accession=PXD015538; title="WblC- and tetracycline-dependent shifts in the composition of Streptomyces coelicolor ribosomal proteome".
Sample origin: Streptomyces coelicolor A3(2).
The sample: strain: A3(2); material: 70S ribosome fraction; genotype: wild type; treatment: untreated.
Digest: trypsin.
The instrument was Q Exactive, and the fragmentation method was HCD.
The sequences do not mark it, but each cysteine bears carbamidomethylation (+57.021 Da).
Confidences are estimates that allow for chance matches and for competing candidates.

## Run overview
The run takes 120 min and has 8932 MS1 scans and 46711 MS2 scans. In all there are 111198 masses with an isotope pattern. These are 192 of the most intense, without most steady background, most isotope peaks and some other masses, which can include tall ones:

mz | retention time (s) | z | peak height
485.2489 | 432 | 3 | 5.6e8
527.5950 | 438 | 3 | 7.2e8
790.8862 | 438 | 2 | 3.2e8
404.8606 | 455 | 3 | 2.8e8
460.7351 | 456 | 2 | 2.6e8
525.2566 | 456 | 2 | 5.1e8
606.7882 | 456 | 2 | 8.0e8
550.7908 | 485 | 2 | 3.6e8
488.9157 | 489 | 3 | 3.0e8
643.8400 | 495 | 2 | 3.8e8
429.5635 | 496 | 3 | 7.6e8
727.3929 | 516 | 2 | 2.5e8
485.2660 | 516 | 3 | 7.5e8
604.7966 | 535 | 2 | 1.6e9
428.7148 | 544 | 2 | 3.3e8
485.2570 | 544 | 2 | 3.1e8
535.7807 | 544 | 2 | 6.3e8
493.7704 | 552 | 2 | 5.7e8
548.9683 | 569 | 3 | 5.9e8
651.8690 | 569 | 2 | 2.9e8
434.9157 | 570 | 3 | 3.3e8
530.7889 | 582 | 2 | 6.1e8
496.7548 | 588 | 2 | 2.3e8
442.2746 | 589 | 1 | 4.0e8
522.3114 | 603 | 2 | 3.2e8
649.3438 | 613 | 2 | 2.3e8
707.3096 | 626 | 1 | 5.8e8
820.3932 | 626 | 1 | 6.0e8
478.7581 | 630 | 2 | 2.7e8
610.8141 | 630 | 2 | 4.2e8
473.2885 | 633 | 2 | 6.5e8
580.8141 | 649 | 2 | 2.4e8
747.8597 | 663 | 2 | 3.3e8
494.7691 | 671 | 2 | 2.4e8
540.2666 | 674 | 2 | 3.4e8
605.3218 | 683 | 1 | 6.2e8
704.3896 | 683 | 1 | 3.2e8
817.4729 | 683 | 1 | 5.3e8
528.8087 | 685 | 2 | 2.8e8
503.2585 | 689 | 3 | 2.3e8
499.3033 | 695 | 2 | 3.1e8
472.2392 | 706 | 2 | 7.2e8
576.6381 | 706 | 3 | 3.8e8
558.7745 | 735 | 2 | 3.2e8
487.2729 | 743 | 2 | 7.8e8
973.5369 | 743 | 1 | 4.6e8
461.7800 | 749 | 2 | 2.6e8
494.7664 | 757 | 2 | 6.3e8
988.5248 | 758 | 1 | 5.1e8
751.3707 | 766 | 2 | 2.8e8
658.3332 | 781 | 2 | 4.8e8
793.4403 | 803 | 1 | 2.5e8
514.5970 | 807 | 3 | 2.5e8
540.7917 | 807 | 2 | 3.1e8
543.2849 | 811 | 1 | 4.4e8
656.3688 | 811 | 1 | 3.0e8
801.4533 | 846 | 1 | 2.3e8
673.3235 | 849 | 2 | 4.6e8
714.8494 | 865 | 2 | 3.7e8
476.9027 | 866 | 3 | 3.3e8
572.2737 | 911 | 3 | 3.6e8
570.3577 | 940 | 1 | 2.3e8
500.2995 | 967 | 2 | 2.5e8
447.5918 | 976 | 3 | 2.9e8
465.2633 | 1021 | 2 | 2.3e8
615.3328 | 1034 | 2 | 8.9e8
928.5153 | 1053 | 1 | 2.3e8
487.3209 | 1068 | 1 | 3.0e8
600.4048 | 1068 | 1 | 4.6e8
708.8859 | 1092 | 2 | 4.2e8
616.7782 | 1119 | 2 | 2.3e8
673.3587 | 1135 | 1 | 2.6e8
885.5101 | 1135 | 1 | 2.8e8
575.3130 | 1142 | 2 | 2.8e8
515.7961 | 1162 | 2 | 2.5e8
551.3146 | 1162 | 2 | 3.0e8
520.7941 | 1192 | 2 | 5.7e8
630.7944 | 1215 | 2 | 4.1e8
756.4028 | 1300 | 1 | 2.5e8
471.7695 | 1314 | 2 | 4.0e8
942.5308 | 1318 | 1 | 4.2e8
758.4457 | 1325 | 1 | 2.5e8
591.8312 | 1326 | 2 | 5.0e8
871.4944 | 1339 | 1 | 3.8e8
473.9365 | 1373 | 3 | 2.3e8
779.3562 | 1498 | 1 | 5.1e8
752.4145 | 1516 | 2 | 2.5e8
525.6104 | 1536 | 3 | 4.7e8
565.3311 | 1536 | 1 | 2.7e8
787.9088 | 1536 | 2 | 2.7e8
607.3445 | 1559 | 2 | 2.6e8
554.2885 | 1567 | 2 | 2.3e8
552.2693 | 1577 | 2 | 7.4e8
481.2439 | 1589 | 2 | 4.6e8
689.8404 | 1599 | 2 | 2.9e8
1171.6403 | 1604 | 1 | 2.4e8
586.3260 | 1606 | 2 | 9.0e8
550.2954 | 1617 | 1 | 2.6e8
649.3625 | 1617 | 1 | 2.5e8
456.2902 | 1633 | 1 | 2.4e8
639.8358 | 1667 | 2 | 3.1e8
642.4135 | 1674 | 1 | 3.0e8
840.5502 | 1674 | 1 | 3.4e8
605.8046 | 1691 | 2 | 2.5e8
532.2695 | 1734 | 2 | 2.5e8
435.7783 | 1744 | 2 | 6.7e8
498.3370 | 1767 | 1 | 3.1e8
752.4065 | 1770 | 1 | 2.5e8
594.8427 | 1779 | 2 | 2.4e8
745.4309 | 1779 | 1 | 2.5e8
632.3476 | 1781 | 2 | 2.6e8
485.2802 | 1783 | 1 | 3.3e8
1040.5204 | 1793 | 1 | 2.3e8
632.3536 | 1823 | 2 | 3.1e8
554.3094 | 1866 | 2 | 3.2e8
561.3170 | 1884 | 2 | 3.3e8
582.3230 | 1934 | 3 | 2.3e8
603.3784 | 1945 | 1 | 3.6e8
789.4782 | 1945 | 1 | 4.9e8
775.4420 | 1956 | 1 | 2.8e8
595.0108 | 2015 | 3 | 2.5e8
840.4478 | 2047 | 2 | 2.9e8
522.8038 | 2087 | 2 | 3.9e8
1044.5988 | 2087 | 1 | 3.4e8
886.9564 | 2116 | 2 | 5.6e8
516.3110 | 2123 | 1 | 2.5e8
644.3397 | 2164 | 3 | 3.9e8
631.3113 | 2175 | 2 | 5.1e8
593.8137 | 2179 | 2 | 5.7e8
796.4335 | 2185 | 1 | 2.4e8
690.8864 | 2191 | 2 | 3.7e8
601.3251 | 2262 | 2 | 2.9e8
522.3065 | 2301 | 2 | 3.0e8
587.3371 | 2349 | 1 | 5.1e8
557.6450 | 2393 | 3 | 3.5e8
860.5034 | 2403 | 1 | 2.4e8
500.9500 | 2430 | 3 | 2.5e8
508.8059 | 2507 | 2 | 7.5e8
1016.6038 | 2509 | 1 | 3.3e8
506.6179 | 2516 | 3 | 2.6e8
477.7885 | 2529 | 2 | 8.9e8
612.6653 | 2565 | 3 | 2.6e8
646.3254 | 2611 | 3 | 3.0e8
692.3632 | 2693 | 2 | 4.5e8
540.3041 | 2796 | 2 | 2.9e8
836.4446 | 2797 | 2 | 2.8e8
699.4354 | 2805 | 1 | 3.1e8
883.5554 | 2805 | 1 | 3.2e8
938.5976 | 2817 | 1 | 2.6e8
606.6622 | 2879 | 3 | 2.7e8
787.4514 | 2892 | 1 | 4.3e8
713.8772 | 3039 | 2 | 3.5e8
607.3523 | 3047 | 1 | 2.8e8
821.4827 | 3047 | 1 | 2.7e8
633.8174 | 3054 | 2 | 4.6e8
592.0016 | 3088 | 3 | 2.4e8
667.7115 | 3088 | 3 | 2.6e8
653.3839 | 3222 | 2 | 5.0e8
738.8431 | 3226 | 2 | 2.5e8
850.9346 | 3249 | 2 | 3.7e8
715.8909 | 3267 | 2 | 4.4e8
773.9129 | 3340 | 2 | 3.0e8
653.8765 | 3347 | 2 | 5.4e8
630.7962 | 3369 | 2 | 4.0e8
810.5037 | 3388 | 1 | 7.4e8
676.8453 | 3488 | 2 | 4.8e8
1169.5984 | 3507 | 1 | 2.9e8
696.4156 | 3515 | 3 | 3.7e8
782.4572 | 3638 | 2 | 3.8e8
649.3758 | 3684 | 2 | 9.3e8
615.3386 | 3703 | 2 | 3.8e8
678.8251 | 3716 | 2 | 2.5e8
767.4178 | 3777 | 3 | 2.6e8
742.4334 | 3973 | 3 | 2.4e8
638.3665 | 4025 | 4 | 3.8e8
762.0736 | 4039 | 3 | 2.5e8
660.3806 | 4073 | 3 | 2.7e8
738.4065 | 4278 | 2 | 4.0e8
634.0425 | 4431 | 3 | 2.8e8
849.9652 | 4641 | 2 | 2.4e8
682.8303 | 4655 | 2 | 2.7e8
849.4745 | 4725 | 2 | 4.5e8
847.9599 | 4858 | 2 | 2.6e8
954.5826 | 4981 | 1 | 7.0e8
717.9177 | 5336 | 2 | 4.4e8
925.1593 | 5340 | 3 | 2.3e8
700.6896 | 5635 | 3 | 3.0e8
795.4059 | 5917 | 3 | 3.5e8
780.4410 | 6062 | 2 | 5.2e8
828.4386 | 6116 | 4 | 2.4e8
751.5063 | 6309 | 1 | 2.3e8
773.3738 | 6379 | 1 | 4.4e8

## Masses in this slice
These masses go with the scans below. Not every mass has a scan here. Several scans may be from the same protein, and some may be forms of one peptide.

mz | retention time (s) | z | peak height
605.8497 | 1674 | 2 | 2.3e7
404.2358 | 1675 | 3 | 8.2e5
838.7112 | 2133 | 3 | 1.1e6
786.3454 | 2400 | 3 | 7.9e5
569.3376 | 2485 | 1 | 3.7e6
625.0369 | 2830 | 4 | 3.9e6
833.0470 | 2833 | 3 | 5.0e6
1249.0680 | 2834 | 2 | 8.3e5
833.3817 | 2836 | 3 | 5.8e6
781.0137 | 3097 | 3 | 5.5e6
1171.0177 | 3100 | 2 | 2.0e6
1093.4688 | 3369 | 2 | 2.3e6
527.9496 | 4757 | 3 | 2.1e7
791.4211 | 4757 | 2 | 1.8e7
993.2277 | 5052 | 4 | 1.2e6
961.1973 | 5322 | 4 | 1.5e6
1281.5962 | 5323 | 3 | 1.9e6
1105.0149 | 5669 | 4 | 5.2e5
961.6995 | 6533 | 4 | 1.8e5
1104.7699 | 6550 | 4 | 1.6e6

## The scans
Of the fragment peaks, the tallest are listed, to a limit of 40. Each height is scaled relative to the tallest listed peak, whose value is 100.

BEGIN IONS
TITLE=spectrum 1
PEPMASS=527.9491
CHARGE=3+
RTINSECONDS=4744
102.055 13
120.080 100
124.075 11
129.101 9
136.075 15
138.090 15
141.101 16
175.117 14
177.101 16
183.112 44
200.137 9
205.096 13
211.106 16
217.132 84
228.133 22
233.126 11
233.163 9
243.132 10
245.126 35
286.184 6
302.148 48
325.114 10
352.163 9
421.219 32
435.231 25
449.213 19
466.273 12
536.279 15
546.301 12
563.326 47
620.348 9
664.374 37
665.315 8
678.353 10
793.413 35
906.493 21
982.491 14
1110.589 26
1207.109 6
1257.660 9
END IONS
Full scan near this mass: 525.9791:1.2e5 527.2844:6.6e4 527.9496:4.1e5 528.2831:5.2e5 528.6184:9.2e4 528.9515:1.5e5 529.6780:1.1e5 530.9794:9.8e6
Candidate peptides:
1. INPFGFIETPYRK | 99%
Source protein: DNA-directed RNA polymerase subunit beta (rpoB, Q9L0L0)
Ions assigned: imm(E) (102.055); imm(F) (120.080); y1-H2O (129.101); imm(Y) (136.075); internal FG-CO (177.101); a2 (200.137); internal FG (205.096); b2-NH3 (211.106); internal PF-CO (217.132); b2 (228.133); internal IE (243.132); internal PF (245.126); y2-NH3 (286.184); internal PFG (302.148); internal FGF (352.163); internal PFGF (449.213); y3 (466.273); y4-NH3 (546.301); y4 (563.326); y5 (664.374); y6 (793.413); y7 (906.493); y9 (1110.589); y10 (1257.660)

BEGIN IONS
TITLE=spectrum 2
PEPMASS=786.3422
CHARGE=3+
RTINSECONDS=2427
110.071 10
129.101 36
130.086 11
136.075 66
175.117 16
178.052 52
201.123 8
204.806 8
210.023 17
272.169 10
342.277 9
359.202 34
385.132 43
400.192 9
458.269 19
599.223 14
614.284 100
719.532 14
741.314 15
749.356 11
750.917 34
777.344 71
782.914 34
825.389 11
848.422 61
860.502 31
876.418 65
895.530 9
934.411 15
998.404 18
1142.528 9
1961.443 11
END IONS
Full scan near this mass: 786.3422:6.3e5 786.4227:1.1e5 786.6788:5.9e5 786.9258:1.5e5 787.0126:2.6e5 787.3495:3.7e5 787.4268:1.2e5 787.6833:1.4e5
Candidate peptides:
1. RGGEVDYVPGDDVDYM[+15.9949]DVSPR | 90%
Source protein: DNA-directed RNA polymerase subunit beta (rpoB, Q9L0L0)
Ions assigned: imm(Y) (136.075); y1 (175.117); y2 (272.169); y3 (359.202); internal PGDD (385.132); b4 (400.192); y4 (458.269); internal PGDDVD (599.223); b6 (614.284); y13^2+ (741.314); a7 (749.356); b7 (777.344); a8 (848.422); b8 (876.418); y8 (998.404)

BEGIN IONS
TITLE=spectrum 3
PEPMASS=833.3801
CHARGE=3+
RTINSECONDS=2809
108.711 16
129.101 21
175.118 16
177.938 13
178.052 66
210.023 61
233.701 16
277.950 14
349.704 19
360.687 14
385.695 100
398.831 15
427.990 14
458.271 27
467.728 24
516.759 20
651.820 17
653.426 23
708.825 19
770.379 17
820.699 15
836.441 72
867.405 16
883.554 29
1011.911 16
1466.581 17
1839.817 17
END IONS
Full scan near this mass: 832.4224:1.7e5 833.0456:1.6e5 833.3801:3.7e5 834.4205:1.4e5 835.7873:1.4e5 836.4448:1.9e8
Candidate peptides:
1. RRGGEVDYVPGDDVDYMDVSPR selected as M+1 | 90%
Source protein: DNA-directed RNA polymerase subunit beta (rpoB, Q9L0L0)
Ions assigned: y1 (175.118); b7^2+ (385.695); y4 (458.271); b9^2+ (516.759); b13^2+ (708.825); b7 (770.379); y7 (867.405); b18-NH3^2+ (1011.911)

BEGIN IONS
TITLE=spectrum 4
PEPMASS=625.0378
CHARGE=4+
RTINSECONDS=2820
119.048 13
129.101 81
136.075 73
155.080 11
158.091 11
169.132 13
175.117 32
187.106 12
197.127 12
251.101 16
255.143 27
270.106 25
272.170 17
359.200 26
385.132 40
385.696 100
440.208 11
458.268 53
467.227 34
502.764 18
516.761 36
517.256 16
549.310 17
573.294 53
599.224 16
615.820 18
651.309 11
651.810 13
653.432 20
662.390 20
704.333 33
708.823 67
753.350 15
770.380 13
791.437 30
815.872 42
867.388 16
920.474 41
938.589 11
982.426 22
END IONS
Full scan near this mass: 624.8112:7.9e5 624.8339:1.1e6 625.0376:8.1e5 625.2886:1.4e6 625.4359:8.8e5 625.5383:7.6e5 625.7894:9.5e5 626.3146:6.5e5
Against scan 2, the neutral mass is about 140.12 Da heavier. Shared peaks include that scan's y1, y2, y3 and y4.
Candidate peptides:
1. RRGGEVDYVPGDDVDYMDVSPR | 99%
Source protein: DNA-directed RNA polymerase subunit beta (rpoB, Q9L0L0)
Ions assigned: imm(Y) (136.075); internal PG (155.080); y1-NH3 (158.091); internal VP-CO (169.132); y1 (175.117); internal VS (187.106); internal VP (197.127); y2-NH3 (255.143); internal PGD (270.106); y2 (272.170); y3 (359.200); internal PGDD (385.132); b7^2+ (385.696); y4 (458.268); b8^2+ (467.227); b9^2+ (516.761); y5 (573.294); internal PGDDVD (599.224); b12^2+ (651.309); b12^2+ 13C (651.810); y6 (704.333); b13^2+ (708.823); b7 (770.380); b15^2+ (815.872); y7 (867.388); y8 (982.426)
Another precursor seems to contribute: EAKEELFNLR/2 at m/z 624.83, with y4 (549.310); y5 (662.390); y6 (791.437); y7 (920.474)

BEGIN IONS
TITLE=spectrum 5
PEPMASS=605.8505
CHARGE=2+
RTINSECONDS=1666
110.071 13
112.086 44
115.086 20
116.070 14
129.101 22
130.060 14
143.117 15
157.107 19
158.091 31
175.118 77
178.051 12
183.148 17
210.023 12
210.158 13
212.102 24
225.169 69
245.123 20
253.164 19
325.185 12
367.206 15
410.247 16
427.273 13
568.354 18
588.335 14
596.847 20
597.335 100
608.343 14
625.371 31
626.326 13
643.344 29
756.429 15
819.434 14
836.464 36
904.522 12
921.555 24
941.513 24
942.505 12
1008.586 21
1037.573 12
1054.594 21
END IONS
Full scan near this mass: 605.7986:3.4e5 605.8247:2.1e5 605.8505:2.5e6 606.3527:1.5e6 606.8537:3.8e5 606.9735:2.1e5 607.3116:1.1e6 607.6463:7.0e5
Candidate peptides:
1. RLNALGPGGLSR | 99%
Source protein: DNA-directed RNA polymerase subunit beta (rpoB, Q9L0L0)
Ions assigned: imm(R-NH3) (112.086); y1-H2O (157.107); y1-NH3 (158.091); y1 (175.118); internal GPG (212.102); y2-NH3 (245.123); b2-NH3 (253.164); internal LGPG (325.185); b3-NH3 (367.206); b5 (568.354); precursor-H2O^2+ (596.847); precursor-NH3^2+ (597.335); b6-NH3 (608.343); b6 (625.371); y7-NH3 (626.326); y7 (643.344); y8 (756.429); b9-NH3 (819.434); b9 (836.464); y10 (941.513); y11-NH3 (1037.573); y11 (1054.594)

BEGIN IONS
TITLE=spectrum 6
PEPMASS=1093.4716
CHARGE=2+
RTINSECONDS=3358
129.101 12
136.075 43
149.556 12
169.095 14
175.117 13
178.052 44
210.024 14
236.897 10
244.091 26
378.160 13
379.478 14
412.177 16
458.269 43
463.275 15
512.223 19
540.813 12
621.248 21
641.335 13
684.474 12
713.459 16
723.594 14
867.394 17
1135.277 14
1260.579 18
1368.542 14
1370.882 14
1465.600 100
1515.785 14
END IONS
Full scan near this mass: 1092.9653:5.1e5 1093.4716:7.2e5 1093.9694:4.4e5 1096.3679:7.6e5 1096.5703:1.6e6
Candidate peptides:
1. GGEVDYVPGDDVDYMDVSPR selected as M+1 | 90%
Source protein: DNA-directed RNA polymerase subunit beta (rpoB, Q9L0L0)
Ions assigned: imm(Y) (136.075); y1 (175.117); b3 (244.091); internal VDY (378.160); y4 (458.269); b6 (621.248); y7 (867.394); y12 (1368.542); y13 (1465.600)

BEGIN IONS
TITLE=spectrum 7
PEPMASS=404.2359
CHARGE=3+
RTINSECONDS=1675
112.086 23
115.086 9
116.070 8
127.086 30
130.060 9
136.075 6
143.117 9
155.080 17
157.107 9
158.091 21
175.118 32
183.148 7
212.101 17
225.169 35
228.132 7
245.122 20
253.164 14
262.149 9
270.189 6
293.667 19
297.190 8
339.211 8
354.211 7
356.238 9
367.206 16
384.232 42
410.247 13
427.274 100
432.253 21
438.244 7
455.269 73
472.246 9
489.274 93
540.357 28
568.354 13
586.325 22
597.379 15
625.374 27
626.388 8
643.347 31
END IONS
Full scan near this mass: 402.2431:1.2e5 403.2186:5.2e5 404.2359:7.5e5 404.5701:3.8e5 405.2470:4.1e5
Same neutral mass as scan 5, in a different charge state and at about the same time. The peaks in common include that scan's b5, b6, y1 and y7.
Candidate peptides:
1. RLNALGPGGLSR | 99%
Source protein: DNA-directed RNA polymerase subunit beta (rpoB, Q9L0L0)
Ions assigned: imm(R-NH3) (112.086); b2-NH3^2+ (127.086); internal GP (155.080); y1-H2O (157.107); y1-NH3 (158.091); y1 (175.118); internal GPG (212.101); internal LN (228.132); y2-NH3 (245.122); b2-NH3 (253.164); y2 (262.149); b2 (270.189); y6^2+ (293.667); a3 (356.238); b3-NH3 (367.206); b3 (384.232); a4 (427.274); y4 (432.253); b4-NH3 (438.244); b4 (455.269); y5-NH3 (472.246); y5 (489.274); a5 (540.357); b5 (568.354); y6 (586.325); a6 (597.379); b6 (625.374); y7 (643.347)

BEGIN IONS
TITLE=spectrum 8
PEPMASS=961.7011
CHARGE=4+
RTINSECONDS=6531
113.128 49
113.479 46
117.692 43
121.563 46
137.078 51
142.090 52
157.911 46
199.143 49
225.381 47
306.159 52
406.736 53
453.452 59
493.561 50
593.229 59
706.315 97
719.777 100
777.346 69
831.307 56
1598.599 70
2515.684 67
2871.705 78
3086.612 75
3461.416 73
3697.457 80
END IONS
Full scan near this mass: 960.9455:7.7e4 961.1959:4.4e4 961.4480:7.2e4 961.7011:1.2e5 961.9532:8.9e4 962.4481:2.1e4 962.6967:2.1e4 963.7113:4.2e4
Candidate peptides:
1. VVEGQVTDDVDYLTADEEDRFVIAQANAALGDDMR selected as M+3 | 60%
Source protein: DNA-directed RNA polymerase subunit beta (rpoB, Q9L0L0), if the peptide is right
Ions assigned: b2 (199.143); y2 (306.159); y5 (593.229); y6 (706.315); y7 (777.346)

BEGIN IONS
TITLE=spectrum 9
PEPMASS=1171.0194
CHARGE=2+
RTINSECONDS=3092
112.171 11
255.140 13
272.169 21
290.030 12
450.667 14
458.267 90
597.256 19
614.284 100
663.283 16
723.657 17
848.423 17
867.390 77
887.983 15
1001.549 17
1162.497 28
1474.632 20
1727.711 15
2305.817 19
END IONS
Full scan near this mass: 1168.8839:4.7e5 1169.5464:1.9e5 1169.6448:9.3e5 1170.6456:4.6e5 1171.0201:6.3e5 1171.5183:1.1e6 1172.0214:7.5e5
Against scan 2, the neutral mass is about 15.98 Da lighter. The peaks in common include that scan's b6, y2 and y4.
Candidate peptides:
1. RGGEVDYVPGDDVDYMDVSPR | 60%
Source protein: DNA-directed RNA polymerase subunit beta (rpoB, Q9L0L0), if the peptide is right
Ions assigned: y2-NH3 (255.140); y2 (272.169); y4 (458.267); b6-NH3 (597.256); b6 (614.284); y7 (867.390); precursor-NH3^2+ (1162.497); b14 (1474.632)

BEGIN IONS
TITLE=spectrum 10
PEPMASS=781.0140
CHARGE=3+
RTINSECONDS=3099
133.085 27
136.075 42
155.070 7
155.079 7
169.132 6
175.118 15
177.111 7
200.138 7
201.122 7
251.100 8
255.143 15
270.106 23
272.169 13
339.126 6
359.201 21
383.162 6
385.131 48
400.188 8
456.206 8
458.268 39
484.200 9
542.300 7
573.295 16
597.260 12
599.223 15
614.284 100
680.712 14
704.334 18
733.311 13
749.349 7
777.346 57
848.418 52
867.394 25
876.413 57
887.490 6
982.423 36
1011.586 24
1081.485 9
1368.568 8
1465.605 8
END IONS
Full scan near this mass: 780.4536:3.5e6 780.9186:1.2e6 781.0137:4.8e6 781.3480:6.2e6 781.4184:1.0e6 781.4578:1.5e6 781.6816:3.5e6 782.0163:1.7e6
Against scan 2, the neutral mass is about 15.98 Da lighter. The peaks in common include scan 2's b4, b6, b7, b8, y1, y2, y3 and y4. Shifted by that mass, divided by the ion's charge: that scan's y8 to 982.423, y13^2+ to 733.311.
Candidate peptides:
1. RGGEVDYVPGDDVDYMDVSPR | 99%
Source protein: DNA-directed RNA polymerase subunit beta (rpoB, Q9L0L0)
Ions assigned: imm(Y) (136.075); internal PG (155.079); y1 (175.118); y2-NH3 (255.143); internal PGD (270.106); y2 (272.169); y3 (359.201); b4-NH3 (383.162); internal PGDD (385.131); b4 (400.188); y4 (458.268); internal PGDDV (484.200); y5 (573.295); b6-NH3 (597.260); internal PGDDVD (599.223); b6 (614.284); y6 (704.334); y13^2+ (733.311); a7 (749.349); b7 (777.346); a8 (848.418); y7 (867.394); b8 (876.413); y8 (982.423); y9 (1081.485); y12 (1368.568); y13 (1465.605)

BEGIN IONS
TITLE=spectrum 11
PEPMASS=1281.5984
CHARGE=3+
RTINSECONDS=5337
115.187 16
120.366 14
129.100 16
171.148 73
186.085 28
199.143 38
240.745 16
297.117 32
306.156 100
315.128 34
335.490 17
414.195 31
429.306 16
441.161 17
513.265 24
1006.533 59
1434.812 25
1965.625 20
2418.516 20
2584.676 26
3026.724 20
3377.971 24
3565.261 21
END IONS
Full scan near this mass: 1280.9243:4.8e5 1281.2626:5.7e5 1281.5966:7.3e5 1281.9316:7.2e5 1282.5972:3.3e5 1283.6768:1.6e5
Candidate peptides:
1. VVEGQVTDDVDYLTADEEDRFVIAQANAALGDDMR selected as M+2 | 60%
Source protein: DNA-directed RNA polymerase subunit beta (rpoB, Q9L0L0), if the peptide is right
Ions assigned: a2 (171.148); b2 (199.143); y5^2+ (297.117); y2 (306.156); internal EGQ (315.128); b5 (513.265)

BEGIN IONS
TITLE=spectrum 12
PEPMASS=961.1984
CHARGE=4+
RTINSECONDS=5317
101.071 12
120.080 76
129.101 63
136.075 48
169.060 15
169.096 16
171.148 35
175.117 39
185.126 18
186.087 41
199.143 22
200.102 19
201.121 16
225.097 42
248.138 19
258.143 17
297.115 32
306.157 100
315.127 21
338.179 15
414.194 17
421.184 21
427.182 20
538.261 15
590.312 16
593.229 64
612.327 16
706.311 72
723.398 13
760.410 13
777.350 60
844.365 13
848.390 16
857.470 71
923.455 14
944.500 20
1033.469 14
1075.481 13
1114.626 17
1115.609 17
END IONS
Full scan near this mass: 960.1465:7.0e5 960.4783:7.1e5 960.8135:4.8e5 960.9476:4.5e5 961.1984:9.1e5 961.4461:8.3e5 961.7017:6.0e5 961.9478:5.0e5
Candidate peptides:
1. VVEGQVTDDVDYLTADEEDRFVIAQANAALGDDMR selected as M+1 | 90%
Source protein: DNA-directed RNA polymerase subunit beta (rpoB, Q9L0L0)
Ions assigned: imm(Q) (101.071); imm(F) (120.080); imm(Y) (136.075); a2 (171.148); y1 (175.117); internal IA (185.126); internal GQ (186.087); b2 (199.143); internal AQ (200.102); internal VT (201.121); y5^2+ (297.115); y2 (306.157); internal EGQ (315.127); internal VEGQ (414.194); y3 (421.184); y5 (593.229); b6 (612.327); y6 (706.311); y7 (777.350); y8 (848.390); y17-NH3^2+ (923.455); y10 (1033.469)

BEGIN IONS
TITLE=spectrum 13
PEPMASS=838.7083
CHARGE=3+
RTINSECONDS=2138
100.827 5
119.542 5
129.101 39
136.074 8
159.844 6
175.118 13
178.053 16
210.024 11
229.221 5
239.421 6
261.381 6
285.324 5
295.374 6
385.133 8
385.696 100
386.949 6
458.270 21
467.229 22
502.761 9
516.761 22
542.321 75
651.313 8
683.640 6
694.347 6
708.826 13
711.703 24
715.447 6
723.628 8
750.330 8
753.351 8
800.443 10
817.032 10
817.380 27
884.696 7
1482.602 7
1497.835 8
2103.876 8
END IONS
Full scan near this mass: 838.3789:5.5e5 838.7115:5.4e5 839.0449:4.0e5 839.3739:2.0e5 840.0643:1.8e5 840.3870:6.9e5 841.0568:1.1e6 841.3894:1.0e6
Candidate peptides:
1. RRGGEVDYVPGDDVDYM[+15.9949]DVSPR selected as M+1 | 90%
Source protein: DNA-directed RNA polymerase subunit beta (rpoB, Q9L0L0)
Ions assigned: imm(Y) (136.074); y1 (175.118); internal PGDD (385.133); b7^2+ (385.696); y4 (458.270); b8^2+ (467.229); b9^2+ (516.761); b12^2+ (651.313); b13^2+ (708.826); b7-NH3 (753.351)

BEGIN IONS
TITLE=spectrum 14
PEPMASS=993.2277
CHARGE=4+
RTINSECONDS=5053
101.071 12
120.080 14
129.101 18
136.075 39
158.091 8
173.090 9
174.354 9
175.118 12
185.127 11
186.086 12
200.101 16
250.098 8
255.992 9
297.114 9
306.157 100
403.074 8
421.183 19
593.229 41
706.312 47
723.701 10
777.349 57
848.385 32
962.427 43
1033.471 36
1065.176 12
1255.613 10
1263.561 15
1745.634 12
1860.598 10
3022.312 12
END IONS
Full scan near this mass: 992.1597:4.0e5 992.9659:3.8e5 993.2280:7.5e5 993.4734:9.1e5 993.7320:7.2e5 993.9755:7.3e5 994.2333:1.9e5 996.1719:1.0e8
Candidate peptides:
1. KVVEGQVTDDVDYLTADEEDRFVIAQANAALGDDMR selected as M+1 | 85%
Source protein: DNA-directed RNA polymerase subunit beta (rpoB, Q9L0L0)
Ions assigned: imm(Q) (101.071); imm(F) (120.080); imm(Y) (136.075); y1-NH3 (158.091); internal TA (173.090); y1 (175.118); internal IA (185.127); internal GQ (186.086); internal AQ (200.101); y2 (306.157); y3 (421.183); y5 (593.229); y6 (706.312); y7 (777.349); y8 (848.385); y9 (962.427); y10 (1033.471)

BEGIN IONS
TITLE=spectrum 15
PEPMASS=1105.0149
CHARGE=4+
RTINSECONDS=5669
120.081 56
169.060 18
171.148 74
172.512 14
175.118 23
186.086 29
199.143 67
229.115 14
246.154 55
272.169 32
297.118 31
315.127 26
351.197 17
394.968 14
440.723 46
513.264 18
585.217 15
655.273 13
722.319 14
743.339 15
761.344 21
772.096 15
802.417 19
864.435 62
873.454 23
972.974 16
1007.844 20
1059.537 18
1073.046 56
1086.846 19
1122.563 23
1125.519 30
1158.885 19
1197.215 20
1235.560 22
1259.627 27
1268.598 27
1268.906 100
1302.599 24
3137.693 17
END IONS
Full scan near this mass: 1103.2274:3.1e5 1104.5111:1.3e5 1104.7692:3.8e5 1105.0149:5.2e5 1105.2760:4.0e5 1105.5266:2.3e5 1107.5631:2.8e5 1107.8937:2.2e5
Candidate peptides:
1. VVEGQVTDDVDYLTADEEDRFVIAQAN[+0.9840]AALGDDMRFAEAR selected as M+1 | 30%
2. VVEGQVTDDVDYLTADEEDRFVIAQANAALGDDMRFAEAR selected as M+2 | 15%
3. VVEGQVTDDVDYLTADEEDRFVIAQ[+0.9840]ANAALGDDMRFAEAR selected as M+1 | 10%
The 1 Da shift has two readings: isotope or deamidation.
Source protein: DNA-directed RNA polymerase subunit beta (rpoB, Q9L0L0), if the peptide is right
Ions assigned, assuming the first: imm(F) (120.081); a2 (171.148); y1 (175.118); internal GQ (186.086); b2 (199.143); internal VE (229.115); y2 (246.154); internal EGQ-H2O (297.118); internal EGQ (315.127); y7^2+ (440.723); b5 (513.264); y34^3+ (1268.906)

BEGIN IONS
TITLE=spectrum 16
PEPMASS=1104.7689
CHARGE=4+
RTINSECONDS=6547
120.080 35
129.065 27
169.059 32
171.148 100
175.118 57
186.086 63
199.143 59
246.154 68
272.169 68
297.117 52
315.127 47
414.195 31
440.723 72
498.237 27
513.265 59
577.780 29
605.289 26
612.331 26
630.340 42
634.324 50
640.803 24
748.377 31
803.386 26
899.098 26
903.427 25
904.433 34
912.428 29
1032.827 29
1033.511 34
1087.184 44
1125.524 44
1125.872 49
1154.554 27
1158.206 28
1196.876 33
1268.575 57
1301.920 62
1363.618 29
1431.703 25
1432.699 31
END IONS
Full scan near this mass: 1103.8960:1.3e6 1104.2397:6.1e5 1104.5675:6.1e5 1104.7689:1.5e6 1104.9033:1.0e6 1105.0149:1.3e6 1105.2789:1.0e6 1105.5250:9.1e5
Candidate peptides:
1. VVEGQVTDDVDYLTADEEDRFVIAQANAALGDDMRFAEAR selected as M+1 | 75%
2. VVEGQVTDDVDYLTADEEDRFVIAQAN[+0.9840]AALGDDMRFAEAR | 10%
The 1 Da shift has two readings: isotope or deamidation.
Source protein: DNA-directed RNA polymerase subunit beta (rpoB, Q9L0L0)
Ions assigned, assuming the first: imm(F) (120.080); a2 (171.148); y1 (175.118); internal GQ (186.086); b2 (199.143); y2 (246.154); internal EGQ-H2O (297.117); internal EGQ (315.127); internal VEGQ (414.195); y7^2+ (440.723); y8^2+ (498.237); b5 (513.265); b6 (612.331); y11^2+ (640.803); y24^3+ (899.098); y31^3+ (1158.206); y34^3+ (1268.575)

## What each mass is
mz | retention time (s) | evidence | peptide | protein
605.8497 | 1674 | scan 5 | RLNALGPGGLSR | rpoB
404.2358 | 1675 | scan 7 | RLNALGPGGLSR | rpoB
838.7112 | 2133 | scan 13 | RRGGEVDYVPGDDVDYM[+15.9949]DVSPR selected as M+1 | rpoB
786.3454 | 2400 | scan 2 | RGGEVDYVPGDDVDYM[+15.9949]DVSPR | rpoB
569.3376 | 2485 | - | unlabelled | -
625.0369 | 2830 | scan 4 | RRGGEVDYVPGDDVDYMDVSPR | rpoB
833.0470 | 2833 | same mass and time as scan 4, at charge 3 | RRGGEVDYVPGDDVDYMDVSPR | rpoB
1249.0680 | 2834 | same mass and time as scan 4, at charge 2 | RRGGEVDYVPGDDVDYMDVSPR | rpoB
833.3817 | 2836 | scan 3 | RRGGEVDYVPGDDVDYMDVSPR selected as M+1 | rpoB
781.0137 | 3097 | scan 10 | RGGEVDYVPGDDVDYMDVSPR | rpoB
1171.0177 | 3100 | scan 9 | RGGEVDYVPGDDVDYMDVSPR (uncertain) | rpoB, if the peptide is right
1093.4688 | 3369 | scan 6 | GGEVDYVPGDDVDYMDVSPR selected as M+1 | rpoB
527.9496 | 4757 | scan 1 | INPFGFIETPYRK | rpoB
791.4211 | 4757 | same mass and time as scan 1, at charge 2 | INPFGFIETPYRK | rpoB
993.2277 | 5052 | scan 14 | KVVEGQVTDDVDYLTADEEDRFVIAQANAALGDDMR selected as M+1 | rpoB
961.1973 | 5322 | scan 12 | VVEGQVTDDVDYLTADEEDRFVIAQANAALGDDMR selected as M+1 | rpoB
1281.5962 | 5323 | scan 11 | VVEGQVTDDVDYLTADEEDRFVIAQANAALGDDMR selected as M+2 (uncertain) | rpoB, if the peptide is right
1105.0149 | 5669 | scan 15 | VVEGQVTDDVDYLTADEEDRFVIAQAN[+0.9840]AALGDDMRFAEAR selected as M+1 (only a guess) | rpoB, if the peptide is right
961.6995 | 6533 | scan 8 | VVEGQVTDDVDYLTADEEDRFVIAQANAALGDDMR selected as M+3 (uncertain) | rpoB, if the peptide is right
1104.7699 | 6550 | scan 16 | VVEGQVTDDVDYLTADEEDRFVIAQANAALGDDMRFAEAR selected as M+1 (uncertain) | rpoB

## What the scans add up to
- Scans 1, 2, 3, 4, 5, 6, 7, 10, 12, 13, 14 and 16: 8 peptides of DNA-directed RNA polymerase subunit beta (rpoB, Q9L0L0). These scans cover residues 440-451, 492-544 and 549-570 of its 1161 residues. Scans 8, 9, 11 and 15 may belong here too.